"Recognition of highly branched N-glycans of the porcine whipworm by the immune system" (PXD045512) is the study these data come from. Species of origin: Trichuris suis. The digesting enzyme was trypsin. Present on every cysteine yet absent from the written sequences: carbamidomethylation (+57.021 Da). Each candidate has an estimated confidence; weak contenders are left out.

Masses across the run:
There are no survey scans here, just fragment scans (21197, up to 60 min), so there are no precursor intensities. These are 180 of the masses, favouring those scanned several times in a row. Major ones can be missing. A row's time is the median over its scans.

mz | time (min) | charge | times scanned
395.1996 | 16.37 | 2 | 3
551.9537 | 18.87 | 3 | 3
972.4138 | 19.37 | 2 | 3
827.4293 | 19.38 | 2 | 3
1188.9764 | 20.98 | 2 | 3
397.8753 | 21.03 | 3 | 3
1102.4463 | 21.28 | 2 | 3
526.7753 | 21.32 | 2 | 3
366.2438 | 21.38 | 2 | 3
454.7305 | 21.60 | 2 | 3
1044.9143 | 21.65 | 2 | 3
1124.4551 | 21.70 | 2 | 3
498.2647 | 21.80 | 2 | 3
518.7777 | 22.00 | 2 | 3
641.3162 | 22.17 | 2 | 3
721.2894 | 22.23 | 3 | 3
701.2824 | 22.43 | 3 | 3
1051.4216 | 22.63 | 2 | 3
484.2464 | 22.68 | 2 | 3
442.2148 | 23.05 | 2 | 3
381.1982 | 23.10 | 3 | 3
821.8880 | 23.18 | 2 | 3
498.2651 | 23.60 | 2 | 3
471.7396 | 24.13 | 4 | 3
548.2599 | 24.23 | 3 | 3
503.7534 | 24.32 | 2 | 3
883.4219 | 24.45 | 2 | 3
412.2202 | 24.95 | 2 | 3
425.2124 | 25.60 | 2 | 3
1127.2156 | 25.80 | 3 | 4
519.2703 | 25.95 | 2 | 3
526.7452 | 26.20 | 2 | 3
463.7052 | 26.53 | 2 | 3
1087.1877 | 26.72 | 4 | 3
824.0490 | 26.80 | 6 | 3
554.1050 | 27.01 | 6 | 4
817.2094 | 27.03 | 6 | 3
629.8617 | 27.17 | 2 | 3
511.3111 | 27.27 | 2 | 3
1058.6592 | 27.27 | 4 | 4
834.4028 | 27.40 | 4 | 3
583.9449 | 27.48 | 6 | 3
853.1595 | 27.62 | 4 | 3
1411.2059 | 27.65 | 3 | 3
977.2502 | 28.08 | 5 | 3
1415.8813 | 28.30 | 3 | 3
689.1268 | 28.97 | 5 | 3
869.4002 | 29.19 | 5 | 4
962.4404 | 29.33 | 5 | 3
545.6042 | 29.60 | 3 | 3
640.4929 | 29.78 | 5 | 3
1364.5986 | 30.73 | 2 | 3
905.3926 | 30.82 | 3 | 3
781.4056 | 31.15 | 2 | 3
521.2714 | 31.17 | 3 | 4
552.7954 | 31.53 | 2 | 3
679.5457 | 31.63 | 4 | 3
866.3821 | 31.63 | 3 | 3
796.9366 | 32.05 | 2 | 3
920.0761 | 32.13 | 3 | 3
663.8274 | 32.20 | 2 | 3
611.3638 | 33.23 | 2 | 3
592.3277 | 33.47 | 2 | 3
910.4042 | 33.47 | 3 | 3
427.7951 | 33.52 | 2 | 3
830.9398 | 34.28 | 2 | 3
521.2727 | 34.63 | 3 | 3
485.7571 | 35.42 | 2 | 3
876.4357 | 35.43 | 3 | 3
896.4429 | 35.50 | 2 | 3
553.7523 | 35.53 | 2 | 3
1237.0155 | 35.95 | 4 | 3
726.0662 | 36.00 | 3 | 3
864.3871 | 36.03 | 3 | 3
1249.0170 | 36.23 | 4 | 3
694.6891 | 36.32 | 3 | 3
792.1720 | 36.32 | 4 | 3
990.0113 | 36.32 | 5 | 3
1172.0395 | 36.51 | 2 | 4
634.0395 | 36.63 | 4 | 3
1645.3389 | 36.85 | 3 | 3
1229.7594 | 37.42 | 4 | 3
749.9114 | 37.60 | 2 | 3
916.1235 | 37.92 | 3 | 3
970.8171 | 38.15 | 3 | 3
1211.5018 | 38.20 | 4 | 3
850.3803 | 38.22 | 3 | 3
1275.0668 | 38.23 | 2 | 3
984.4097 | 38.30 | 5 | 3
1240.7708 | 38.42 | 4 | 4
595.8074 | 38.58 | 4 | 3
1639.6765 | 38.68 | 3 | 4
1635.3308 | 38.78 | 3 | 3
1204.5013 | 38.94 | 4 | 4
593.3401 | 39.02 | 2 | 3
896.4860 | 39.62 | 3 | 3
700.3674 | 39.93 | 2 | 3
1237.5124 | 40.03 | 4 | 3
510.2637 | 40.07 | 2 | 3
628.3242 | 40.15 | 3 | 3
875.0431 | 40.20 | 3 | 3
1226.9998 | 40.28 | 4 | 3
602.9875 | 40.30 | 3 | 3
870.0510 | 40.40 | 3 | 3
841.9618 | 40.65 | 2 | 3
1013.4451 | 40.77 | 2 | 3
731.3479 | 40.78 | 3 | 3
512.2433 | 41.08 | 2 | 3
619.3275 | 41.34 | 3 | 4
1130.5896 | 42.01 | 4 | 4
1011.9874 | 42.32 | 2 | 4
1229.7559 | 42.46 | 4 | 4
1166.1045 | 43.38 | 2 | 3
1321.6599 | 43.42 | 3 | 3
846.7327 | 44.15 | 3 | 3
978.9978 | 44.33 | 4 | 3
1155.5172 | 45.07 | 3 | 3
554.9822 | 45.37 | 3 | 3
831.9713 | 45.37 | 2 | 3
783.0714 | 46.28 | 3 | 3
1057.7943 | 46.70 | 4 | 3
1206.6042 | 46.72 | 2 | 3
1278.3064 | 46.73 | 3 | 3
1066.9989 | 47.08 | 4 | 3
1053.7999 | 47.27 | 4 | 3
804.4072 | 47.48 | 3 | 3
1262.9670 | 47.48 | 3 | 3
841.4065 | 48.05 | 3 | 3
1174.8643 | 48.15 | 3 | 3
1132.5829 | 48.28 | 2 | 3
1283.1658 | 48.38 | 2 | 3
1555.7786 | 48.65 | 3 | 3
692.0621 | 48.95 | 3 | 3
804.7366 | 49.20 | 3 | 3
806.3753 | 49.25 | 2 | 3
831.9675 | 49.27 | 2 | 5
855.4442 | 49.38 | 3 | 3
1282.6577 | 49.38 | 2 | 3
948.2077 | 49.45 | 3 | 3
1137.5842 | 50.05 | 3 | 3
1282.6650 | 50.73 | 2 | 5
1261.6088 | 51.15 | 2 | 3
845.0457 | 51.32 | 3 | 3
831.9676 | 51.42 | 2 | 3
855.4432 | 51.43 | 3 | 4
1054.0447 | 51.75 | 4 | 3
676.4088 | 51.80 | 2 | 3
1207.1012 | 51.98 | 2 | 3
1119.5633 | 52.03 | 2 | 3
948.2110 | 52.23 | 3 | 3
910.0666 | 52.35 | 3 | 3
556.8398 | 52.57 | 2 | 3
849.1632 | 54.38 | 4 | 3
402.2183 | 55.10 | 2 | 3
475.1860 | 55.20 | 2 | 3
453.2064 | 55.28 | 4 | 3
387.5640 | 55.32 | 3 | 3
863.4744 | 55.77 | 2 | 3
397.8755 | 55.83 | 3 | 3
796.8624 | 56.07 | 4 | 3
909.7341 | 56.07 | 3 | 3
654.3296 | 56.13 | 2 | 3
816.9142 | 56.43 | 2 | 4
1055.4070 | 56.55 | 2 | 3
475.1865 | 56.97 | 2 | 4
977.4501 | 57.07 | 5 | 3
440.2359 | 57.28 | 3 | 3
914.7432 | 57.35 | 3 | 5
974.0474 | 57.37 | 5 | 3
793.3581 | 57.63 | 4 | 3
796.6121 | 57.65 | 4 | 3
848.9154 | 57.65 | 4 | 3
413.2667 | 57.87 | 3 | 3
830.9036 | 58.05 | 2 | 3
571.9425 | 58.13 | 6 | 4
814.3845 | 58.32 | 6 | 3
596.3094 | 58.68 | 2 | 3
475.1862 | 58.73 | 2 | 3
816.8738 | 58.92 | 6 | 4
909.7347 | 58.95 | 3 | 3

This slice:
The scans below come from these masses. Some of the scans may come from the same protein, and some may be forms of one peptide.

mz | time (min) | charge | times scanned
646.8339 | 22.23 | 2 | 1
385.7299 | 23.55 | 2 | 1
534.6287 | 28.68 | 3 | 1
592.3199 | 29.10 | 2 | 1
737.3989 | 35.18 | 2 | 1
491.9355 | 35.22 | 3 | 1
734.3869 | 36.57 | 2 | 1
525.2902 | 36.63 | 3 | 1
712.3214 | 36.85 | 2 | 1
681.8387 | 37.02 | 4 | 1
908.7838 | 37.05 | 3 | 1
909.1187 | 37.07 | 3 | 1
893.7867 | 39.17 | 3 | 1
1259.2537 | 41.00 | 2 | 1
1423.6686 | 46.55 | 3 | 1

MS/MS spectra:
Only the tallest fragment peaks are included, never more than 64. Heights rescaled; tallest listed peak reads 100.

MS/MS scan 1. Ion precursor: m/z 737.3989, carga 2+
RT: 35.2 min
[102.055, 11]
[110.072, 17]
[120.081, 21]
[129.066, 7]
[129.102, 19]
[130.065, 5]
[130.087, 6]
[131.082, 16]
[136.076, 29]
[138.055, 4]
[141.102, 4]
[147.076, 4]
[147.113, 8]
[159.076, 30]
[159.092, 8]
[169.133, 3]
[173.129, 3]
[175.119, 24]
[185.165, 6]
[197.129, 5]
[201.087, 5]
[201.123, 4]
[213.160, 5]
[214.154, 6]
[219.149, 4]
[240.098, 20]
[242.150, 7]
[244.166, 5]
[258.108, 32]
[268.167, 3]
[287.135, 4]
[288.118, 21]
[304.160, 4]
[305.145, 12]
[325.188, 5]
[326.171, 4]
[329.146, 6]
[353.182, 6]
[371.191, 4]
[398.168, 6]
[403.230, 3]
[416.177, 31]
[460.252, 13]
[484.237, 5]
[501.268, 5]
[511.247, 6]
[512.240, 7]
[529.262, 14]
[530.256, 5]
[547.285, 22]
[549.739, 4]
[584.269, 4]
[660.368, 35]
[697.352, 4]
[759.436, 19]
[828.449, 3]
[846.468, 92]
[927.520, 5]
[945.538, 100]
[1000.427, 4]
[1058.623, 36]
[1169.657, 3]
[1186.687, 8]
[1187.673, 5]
Explained peaks:
175.119  y1 +R
304.160  y2 +E
403.230  y3 +V
460.252  y4 +G
547.285  y5 +S
660.368  y6 +L
759.436  y7 +V
846.468  y8 +S
945.538  y9 +V
1058.623  y10 +I
1186.687  y11 +Q
159.076  b2 +SA
288.118  b3 +E
416.177  b4 +Q
529.262  b5 +I
927.520  b9
287.135  y2-NH3
530.256  y5-NH3
1169.657  y11-NH3
398.168  b4-H2O
511.247  b5-H2O
512.240  b5-NH3
697.352  b7-H2O
131.082  a2
501.268  a5
173.129  int. LS-CO
185.165  int. IV-CO
201.087  int. AE
201.123  int. LS
213.160  int. IV
214.154  int. QI-CO
240.098  int. EQ-H2O
242.150  int. QI
258.108  int. EQ
329.146  int. AEQ
353.182  int. EQI-H2O
371.191  int. EQI
102.055  E immonium
Peptide: SAEQIVSVLSGVER
Est. probability: 99%

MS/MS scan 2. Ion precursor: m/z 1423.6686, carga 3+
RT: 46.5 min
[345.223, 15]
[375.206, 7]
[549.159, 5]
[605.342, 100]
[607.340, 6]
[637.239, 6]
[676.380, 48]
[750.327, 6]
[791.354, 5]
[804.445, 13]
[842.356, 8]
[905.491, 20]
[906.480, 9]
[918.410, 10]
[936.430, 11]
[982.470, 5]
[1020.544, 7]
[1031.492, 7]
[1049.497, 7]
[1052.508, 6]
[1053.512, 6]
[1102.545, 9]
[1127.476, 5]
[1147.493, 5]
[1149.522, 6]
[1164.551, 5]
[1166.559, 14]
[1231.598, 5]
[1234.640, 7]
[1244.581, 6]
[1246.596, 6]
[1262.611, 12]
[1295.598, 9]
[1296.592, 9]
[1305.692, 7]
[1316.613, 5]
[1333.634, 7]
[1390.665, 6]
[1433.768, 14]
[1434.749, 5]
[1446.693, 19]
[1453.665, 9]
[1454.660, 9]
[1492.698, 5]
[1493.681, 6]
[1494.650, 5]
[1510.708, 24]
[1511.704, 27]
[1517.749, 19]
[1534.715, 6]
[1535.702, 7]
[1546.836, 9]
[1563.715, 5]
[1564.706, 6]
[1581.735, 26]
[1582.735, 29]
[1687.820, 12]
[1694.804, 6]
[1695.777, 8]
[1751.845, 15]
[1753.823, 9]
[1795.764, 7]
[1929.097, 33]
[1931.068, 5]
Explained peaks: no assignments
Peptide: not identified

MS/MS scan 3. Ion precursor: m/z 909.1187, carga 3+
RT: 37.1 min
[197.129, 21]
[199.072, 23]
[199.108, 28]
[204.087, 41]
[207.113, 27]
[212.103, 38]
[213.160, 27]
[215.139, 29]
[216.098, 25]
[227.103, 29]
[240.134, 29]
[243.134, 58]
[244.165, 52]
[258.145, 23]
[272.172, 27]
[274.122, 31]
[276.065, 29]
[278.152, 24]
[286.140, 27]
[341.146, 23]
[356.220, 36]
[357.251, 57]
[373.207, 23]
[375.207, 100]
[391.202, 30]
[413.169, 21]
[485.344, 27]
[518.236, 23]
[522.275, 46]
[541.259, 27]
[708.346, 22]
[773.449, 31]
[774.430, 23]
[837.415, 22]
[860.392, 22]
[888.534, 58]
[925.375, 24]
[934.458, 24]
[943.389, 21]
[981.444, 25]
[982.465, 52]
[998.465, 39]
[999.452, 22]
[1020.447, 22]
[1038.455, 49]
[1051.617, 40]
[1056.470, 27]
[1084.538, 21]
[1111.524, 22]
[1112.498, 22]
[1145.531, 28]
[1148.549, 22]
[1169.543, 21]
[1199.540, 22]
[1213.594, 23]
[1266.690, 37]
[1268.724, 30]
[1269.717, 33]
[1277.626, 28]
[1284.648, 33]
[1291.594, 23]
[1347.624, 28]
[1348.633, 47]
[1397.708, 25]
Explained peaks:
357.251  y3 +PIK
485.344  y4 +K
888.534  y7 +FQQ
1266.690  y10 +SQY
1397.708  y11 +M
943.389  b8
1056.470  b9 +L
1169.543  b10 +L
199.072  b2-H2O
925.375  b8-H2O
1038.455  b9-H2O
286.140  a3
Peptide: ESPEEHFSLLGTMSQYFQQKPIK at M+1
Est. probability: 90%

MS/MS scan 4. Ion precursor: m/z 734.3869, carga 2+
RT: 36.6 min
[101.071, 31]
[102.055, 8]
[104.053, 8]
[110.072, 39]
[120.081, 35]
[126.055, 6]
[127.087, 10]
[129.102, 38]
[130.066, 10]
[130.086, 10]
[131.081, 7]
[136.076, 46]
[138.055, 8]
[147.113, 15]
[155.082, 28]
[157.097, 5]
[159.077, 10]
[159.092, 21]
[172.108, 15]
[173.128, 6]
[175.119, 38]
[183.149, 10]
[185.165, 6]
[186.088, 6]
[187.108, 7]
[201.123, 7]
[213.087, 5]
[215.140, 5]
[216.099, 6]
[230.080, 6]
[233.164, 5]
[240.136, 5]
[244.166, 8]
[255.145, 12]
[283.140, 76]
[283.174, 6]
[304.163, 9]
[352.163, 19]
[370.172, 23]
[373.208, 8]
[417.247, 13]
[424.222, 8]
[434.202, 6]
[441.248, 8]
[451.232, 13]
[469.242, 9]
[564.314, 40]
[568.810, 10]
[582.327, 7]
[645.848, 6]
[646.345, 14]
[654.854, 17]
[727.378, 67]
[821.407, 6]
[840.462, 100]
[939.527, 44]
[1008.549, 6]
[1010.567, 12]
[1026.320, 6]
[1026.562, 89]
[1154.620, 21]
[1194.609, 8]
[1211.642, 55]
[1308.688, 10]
Explained peaks:
175.119  y1 +R
304.163  y2 +E
417.247  y3 +I
564.314  y4 +F
727.378  y5 +Y
840.462  y6 +L
939.527  y7 +V
1026.562  y8 +S
1154.620  y9 +Q
1211.642  y10 +G
1308.688  y11 +P
654.854  y11(2+)
159.077  b2 +AS
1008.549  y8-H2O
568.810  y9-H2O(2+)
1194.609  y10-NH3
645.848  y11-H2O(2+)
646.345  y11-NH3(2+)
131.081  a2
127.087  int. PG-CO
155.082  int. PG
186.088  int. GQ
187.108  int. SV
216.099  int. QS
283.140  int. PGQ
370.172  int. SPGQ
424.222  int. LYF
469.242  int. PGQSV
582.327  int. PGQSVL
101.071  Q immonium
102.055  E immonium
120.081  F immonium
136.076  Y immonium
Peptide: ASPGQSVLYFIER at M+1
Est. probability: 99%

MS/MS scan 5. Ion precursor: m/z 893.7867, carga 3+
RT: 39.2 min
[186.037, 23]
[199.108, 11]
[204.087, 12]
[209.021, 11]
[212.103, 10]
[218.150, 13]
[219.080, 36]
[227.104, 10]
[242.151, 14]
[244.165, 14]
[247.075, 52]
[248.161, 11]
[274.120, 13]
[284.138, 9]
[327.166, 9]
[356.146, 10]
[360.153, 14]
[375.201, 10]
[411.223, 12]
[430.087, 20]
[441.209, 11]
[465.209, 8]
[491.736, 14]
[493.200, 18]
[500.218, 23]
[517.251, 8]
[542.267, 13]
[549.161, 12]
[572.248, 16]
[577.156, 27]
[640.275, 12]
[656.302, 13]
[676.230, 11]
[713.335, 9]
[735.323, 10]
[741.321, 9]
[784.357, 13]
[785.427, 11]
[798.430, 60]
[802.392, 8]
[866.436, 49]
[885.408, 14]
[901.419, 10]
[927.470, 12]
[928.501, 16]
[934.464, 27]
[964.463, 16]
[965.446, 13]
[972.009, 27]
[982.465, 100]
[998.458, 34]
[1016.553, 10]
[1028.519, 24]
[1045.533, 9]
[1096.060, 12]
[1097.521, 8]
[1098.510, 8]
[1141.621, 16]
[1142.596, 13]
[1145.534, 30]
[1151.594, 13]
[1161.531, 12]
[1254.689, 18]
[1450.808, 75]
Explained peaks: no assignments
Peptide: not identified

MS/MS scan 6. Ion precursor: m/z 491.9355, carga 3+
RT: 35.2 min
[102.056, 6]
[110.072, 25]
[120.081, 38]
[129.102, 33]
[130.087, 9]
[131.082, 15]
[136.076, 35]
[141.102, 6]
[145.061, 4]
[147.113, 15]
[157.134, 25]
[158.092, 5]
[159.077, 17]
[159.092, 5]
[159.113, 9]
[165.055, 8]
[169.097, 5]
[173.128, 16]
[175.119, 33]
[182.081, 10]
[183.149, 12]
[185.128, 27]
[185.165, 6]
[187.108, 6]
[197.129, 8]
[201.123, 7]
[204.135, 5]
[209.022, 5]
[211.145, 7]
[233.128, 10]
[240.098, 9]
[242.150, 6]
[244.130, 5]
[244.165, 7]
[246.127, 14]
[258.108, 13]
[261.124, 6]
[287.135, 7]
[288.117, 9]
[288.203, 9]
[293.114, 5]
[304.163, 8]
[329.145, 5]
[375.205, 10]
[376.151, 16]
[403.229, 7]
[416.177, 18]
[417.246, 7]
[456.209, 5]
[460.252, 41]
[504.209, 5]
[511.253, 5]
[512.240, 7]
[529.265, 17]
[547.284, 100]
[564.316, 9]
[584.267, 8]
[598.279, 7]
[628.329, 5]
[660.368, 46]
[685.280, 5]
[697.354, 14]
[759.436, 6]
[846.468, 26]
Same neutral mass as scan 1, at another charge and at about the same time. The peaks in common include that scan's y1, y2, y3, y4, y5, y6, y7 and y8.
Explained peaks:
175.119  y1 +R
304.163  y2 +E
403.229  y3 +V
460.252  y4 +G
547.284  y5 +S
660.368  y6 +L
759.436  y7 +V
846.468  y8 +S
159.077  b2 +SA
288.117  b3 +E
416.177  b4 +Q
529.265  b5 +I
628.329  b6 +V
158.092  y1-NH3
287.135  y2-NH3
511.253  b5-H2O
512.240  b5-NH3
697.354  b7-H2O
131.082  a2
145.061  int. SG
159.113  int. VS-CO
169.097  int. VS-H2O
173.128  int. LS-CO
187.108  int. VS
201.123  int. LS
240.098  int. EQ-H2O
242.150  int. QI
244.130  int. SGV
258.108  int. EQ
329.145  int. AEQ
102.056  E immonium
Peptide: SAEQIVSVLSGVER
Est. probability: 99%

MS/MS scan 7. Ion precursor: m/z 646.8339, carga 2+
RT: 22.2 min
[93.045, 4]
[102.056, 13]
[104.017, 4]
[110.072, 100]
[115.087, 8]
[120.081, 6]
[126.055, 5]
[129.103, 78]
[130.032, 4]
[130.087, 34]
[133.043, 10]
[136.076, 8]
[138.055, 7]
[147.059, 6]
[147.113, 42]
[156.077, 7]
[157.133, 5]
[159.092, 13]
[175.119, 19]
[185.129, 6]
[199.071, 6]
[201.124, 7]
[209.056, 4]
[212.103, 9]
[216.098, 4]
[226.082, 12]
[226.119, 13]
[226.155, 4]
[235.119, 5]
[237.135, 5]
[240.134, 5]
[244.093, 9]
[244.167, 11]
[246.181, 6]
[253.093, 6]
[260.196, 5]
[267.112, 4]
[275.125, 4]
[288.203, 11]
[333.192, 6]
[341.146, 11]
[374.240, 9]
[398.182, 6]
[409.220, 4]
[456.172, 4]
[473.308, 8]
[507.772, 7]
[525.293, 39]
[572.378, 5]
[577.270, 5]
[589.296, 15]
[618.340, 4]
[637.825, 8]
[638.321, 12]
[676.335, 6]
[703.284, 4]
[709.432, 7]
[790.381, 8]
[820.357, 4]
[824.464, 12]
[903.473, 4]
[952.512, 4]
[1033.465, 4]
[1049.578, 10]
Explained peaks:
147.113  y1 +K
260.196  y2 +I
374.240  y3 +N
473.308  y4 +V
572.378  y5 +V
709.432  y6 +H
824.464  y7 +D
952.512  y8 +Q
1049.578  y9 +P
525.293  y9(2+)
244.093  b2 +EN
341.146  b3 +P
820.357  b7
1033.465  b9 +VN
129.103  y1-H2O
130.087  y1-NH3
226.082  b2-H2O
703.284  b6-H2O
102.056  a1
216.098  a2
637.825  parent-H2O(2+)
638.321  parent-NH3(2+)
212.103  int. NP
226.119  int. PQ
237.135  int. HV
253.093  int. DH
577.270  int. PQDHV
110.072  H immonium
Peptide: ENPQDHVVNIK
Est. probability: 99%

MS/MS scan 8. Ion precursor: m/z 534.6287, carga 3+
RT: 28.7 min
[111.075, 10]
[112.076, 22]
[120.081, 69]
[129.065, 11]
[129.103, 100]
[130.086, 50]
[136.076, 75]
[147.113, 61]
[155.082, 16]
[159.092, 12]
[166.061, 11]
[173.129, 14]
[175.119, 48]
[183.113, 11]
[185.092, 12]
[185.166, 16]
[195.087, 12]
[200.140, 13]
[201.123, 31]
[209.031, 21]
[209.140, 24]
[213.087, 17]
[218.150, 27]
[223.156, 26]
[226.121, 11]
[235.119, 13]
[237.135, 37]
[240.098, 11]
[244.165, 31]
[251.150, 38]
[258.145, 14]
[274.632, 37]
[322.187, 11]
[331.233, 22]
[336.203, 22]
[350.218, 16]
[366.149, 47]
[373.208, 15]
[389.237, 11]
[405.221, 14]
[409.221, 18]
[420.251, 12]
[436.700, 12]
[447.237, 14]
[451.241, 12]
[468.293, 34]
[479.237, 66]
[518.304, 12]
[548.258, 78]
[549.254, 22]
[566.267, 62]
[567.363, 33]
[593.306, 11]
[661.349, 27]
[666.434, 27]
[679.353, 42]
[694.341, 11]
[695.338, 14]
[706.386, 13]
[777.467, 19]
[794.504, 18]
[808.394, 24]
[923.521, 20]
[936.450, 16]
Explained peaks:
147.113  y1 +K
218.150  y2 +A
331.233  y3 +I
468.293  y4 +H
567.363  y5 +V
666.434  y6 +V
923.521  y8 +EQ
195.087  b2 +HG
366.149  b4 +GN
479.237  b5 +L
566.267  b6 +S
679.353  b7 +L
808.394  b8 +E
936.450  b9 +Q
129.103  y1-H2O
130.086  y1-NH3
200.140  y2-H2O
201.123  y2-NH3
777.467  y7-NH3
389.237  y7-NH3(2+)
548.258  b6-H2O
274.632  b6-H2O(2+)
661.349  b7-H2O
451.241  a5
209.140  int. VH-CO
223.156  int. HI-CO
237.135  int. VH
251.150  int. HI
322.187  int. HIA
336.203  int. VVH
350.218  int. VHI
Peptide: HGGNLSLEQVVHIAK
Est. probability: 99%

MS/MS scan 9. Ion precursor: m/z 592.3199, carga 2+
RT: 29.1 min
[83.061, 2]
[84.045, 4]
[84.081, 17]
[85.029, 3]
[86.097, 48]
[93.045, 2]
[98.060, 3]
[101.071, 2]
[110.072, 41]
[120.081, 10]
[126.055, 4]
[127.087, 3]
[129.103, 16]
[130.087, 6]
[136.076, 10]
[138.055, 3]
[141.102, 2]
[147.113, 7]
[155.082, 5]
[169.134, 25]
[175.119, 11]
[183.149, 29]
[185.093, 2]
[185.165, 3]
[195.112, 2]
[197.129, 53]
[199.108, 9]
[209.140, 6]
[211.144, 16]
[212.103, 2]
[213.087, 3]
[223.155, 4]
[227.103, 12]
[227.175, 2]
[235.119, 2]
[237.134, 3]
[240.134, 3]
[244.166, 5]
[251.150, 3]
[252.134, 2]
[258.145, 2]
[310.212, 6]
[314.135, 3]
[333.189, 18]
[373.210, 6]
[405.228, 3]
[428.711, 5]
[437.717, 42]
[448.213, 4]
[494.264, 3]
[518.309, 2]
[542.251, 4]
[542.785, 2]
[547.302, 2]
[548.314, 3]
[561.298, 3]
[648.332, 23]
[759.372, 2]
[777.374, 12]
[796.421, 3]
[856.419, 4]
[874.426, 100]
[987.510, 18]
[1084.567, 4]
Explained peaks:
175.119  y1 +R
333.189  y3 +AS
448.213  y4 +D
561.298  y5 +L
648.332  y6 +S
777.374  y7 +E
874.426  y8 +P
437.717  y8(2+)
987.510  y9 +L
494.264  y9(2+)
1084.567  y10 +P
542.785  y10(2+)
197.129  b2 +VP
310.212  b3 +L
856.419  y8-H2O
428.711  y8-H2O(2+)
169.134  a2
183.149  int. PL-CO
199.108  int. PE-CO
211.144  int. PL
227.103  int. PE
314.135  int. PES
84.045  E-H2O immonium
86.097  L/I immonium
Peptide: VPLPESLDASR
Est. probability: 99%

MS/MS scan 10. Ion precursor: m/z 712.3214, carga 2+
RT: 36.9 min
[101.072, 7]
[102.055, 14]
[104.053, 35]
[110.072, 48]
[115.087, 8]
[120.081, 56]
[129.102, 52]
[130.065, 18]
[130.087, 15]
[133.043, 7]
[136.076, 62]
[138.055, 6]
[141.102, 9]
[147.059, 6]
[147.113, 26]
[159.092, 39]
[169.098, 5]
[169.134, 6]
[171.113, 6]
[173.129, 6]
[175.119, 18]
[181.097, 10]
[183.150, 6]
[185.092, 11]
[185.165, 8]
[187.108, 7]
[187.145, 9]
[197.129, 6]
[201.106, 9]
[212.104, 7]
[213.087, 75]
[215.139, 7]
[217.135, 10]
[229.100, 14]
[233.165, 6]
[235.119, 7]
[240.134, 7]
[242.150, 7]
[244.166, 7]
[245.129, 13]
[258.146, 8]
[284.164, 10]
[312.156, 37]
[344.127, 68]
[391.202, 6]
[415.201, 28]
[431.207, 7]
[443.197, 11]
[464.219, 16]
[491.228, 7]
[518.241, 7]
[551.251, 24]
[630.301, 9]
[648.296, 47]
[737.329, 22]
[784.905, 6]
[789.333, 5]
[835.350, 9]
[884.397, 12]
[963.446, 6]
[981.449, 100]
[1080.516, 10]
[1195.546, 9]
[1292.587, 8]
Explained peaks:
147.113  y1 +K
464.219  y4 +GME
551.251  y5 +S
737.329  y6 +W
884.397  y7 +F
981.449  y8 +P
491.228  y8(2+)
1080.516  y9 +V
1195.546  y10 +D
1292.587  y11 +P
229.100  b2 +MP
344.127  b3 +D
443.197  b4 +V
129.102  y1-H2O
130.087  y1-NH3
258.146  y2-H2O
963.446  y8-H2O
201.106  a2
415.201  a4
169.134  int. VP-CO
185.092  int. PD-CO
197.129  int. VP
213.087  int. PD
217.135  int. PF-CO
245.129  int. PF
312.156  int. PDV
431.207  int. PFW
518.241  int. PFWS
102.055  E immonium
104.053  M immonium
120.081  F immonium
159.092  W immonium
Peptide: MPDVPFWSGMEK
Est. probability: 99%

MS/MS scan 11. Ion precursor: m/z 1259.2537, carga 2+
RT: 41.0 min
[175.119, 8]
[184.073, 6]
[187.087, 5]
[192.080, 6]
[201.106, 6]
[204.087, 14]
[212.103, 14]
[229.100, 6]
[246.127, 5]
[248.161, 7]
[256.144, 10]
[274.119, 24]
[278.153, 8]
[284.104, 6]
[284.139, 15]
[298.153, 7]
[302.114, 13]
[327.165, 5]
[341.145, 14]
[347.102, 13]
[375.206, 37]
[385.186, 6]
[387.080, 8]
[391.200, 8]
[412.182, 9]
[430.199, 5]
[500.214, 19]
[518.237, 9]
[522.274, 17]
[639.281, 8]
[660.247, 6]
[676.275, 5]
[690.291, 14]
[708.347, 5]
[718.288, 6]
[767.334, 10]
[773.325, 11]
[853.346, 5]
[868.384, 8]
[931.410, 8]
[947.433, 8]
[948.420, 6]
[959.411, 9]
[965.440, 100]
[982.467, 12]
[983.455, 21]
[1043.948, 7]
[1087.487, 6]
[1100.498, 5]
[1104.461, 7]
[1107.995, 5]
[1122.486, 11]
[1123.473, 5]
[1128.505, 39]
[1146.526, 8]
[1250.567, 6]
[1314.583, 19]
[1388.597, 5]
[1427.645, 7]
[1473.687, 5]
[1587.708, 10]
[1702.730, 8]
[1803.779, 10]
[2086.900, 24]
Explained peaks: no assignments
Peptide: unassigned

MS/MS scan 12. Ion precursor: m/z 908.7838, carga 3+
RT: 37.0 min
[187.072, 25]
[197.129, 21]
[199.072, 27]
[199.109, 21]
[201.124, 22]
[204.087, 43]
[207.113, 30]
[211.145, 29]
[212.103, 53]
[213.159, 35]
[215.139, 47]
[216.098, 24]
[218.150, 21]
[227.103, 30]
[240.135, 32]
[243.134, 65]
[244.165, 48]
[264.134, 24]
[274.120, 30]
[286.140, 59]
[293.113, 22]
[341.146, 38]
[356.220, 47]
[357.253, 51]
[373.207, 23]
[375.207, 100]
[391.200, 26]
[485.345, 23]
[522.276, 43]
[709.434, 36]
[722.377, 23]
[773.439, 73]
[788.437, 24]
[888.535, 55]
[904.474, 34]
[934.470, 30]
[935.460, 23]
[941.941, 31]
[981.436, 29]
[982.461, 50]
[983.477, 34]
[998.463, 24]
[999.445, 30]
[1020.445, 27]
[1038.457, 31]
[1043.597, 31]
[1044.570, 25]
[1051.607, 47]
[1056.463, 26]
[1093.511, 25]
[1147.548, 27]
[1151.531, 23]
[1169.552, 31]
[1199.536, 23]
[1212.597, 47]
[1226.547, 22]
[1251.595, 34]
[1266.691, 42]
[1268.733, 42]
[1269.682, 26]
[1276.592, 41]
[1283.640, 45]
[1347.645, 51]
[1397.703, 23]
Explained peaks:
357.253  y3 +PIK
485.345  y4 +K
888.535  y7 +FQQ
1051.607  y8 +Y
1266.691  y10 +SQ
1397.703  y11 +M
1056.463  b9
1169.552  b10 +L
1226.547  b11 +G
199.072  b2-H2O
1038.457  b9-H2O
1151.531  b10-H2O
286.140  a3
Peptide: ESPEEHFSLLGTMSQYFQQKPIK
Est. probability: 90%

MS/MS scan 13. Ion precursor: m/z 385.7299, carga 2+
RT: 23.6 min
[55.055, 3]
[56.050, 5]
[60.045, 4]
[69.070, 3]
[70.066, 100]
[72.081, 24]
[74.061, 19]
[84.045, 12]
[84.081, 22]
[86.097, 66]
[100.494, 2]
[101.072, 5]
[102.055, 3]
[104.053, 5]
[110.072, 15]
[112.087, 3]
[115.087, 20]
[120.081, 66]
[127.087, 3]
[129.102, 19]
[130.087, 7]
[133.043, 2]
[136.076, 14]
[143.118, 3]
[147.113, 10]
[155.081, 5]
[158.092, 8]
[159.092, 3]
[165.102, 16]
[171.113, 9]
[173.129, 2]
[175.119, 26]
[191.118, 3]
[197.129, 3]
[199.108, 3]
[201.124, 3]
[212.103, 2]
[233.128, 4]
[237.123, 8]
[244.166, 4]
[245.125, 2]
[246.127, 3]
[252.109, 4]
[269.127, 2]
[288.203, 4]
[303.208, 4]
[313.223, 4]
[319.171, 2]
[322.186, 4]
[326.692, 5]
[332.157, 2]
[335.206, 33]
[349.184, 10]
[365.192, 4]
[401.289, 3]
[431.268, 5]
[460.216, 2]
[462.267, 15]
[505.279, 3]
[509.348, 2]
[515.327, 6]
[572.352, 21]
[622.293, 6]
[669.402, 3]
Explained peaks:
175.119  y1 +R
288.203  y2 +I
401.289  y3 +L
515.327  y4 +N
572.352  y5 +G
669.402  y6 +P
335.206  y6(2+)
199.108  b2 +TP
158.092  y1-NH3
326.692  y6-NH3(2+)
74.061  a1
171.113  a2
127.087  int. PG-CO
155.081  int. PG
70.066  P immonium
86.097  L/I immonium
112.087  R-NH3 immonium
Peptide: TPGNLIR
Est. probability: 99%

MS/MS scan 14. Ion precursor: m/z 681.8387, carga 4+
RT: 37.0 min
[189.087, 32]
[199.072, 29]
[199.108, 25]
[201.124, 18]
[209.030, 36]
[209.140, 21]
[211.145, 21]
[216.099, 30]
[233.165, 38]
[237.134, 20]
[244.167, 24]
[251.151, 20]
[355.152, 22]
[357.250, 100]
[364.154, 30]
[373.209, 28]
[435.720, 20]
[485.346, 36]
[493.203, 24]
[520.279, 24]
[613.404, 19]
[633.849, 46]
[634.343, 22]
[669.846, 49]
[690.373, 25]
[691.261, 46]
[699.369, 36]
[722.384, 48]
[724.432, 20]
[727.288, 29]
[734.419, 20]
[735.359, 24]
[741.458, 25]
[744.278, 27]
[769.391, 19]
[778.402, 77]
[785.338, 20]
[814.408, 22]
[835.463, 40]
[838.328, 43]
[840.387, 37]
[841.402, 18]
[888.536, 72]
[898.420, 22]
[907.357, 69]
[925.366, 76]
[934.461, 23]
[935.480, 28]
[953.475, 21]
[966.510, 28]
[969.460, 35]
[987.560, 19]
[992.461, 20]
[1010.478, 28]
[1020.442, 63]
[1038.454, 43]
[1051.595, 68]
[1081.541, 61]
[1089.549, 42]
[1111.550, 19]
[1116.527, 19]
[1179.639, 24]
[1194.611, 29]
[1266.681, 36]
Same neutral mass as scan 12, at another charge and at about the same time. Recurring here: scan 12's y3, y4, y7, y8 and y10.
Explained peaks:
357.250  y3 +PIK
485.346  y4 +K
613.404  y5 +Q
741.458  y6 +Q
888.536  y7 +F
1051.595  y8 +Y
1179.639  y9 +Q
1266.681  y10 +S
633.849  y10(2+)
699.369  y11(2+) +M
778.402  y13(2+) +GT
992.461  b17(2+)
724.432  y6-NH3
690.373  y11-H2O(2+)
769.391  y13-H2O(2+)
199.072  b2-H2O
691.261  b6-H2O
838.328  b7-H2O
925.366  b8-H2O
1038.454  b9-H2O
189.087  a2
201.124  int. SL
211.145  int. PI
216.099  int. SQ
493.203  int. PEEH
Peptide: ESPEEHFSLLGTMSQYFQQKPIK
Est. probability: 90%

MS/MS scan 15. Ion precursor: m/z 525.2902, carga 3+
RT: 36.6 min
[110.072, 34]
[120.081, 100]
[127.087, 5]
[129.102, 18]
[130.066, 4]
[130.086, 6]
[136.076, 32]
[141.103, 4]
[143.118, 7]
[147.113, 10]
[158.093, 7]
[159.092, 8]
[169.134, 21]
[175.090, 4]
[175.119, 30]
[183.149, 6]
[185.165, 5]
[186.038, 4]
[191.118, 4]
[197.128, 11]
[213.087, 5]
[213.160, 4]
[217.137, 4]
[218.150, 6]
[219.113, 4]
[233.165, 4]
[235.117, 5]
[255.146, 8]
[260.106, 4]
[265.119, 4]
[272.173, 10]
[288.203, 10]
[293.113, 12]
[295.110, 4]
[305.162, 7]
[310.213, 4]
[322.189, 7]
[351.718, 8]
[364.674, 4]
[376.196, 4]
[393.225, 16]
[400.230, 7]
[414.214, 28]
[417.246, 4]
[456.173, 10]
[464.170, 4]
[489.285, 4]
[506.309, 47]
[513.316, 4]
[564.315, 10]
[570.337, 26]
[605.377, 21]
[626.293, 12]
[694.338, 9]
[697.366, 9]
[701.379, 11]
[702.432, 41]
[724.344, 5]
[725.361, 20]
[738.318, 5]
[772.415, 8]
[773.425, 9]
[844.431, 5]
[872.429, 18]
Explained peaks:
175.119  y1 +R
322.189  y2 +F
393.225  y3 +A
506.309  y4 +L
605.377  y5 +V
702.432  y6 +P
351.718  y6(2+)
414.214  b3 +LYH
626.293  b5 +PD
725.361  b6 +V
872.429  b7 +F
158.093  y1-NH3
305.162  y2-NH3
376.196  y3-NH3
489.285  y4-NH3
697.366  a6
844.431  a7
169.134  int. PV-CO
185.165  int. VL-CO
191.118  int. AF-CO
197.128  int. PV
213.087  int. PD
213.160  int. VL
219.113  int. AF
235.117  int. HP
310.213  int. PVL
110.072  H immonium
120.081  F immonium
136.076  Y immonium
Peptide: LYHPDVFPVLAFR
Est. probability: 99%

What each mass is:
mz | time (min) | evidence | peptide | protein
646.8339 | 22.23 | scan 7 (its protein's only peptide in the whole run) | ENPQDHVVNIK | Signal peptidase complex subunit 3 (A0A085MJL1) (rests on one peptide)
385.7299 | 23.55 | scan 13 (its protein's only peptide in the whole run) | TPGNLIR | SCP domain-containing protein (A0A085NMQ9) (rests on one peptide)
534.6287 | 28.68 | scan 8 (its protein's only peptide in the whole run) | HGGNLSLEQVVHIAK | Transcription initiation factor TFIID subunit 11 (A0A085MPB4) (rests on one peptide)
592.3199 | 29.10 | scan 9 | VPLPESLDASR | Acyl-CoA thioesterase II (A0A085NN45)
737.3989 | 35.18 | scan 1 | SAEQIVSVLSGVER | Acyl-CoA thioesterase II (A0A085NN45)
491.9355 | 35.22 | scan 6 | SAEQIVSVLSGVER | Acyl-CoA thioesterase II (A0A085NN45)
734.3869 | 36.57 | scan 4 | ASPGQSVLYFIER at M+1 | Acyl-CoA thioesterase II (A0A085NN45)
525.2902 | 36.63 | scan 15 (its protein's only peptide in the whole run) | LYHPDVFPVLAFR | GDP-fucose protein O-fucosyltransferase 1 (A0A085NLB1) (rests on one peptide)
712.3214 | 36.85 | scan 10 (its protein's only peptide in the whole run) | MPDVPFWSGMEK | Uncharacterized protein (A0A085LRJ2) (rests on one peptide)
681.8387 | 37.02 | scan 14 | ESPEEHFSLLGTMSQYFQQKPIK | Acyl-CoA thioesterase II (A0A085NN45)
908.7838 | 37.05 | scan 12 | ESPEEHFSLLGTMSQYFQQKPIK | Acyl-CoA thioesterase II (A0A085NN45)
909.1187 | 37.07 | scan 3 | ESPEEHFSLLGTMSQYFQQKPIK at M+1 | Acyl-CoA thioesterase II (A0A085NN45)
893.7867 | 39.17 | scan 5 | unknown | -
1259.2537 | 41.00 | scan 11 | unknown | -
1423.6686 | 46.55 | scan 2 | unknown | -

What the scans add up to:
- Scans 1, 3, 4, 6, 9, 12 and 14: 4 peptides of Acyl-CoA thioesterase II (M513_01163, A0A085NN45). These scans cover residues 14-27, 82-94 and 139-172 of its 300 residues.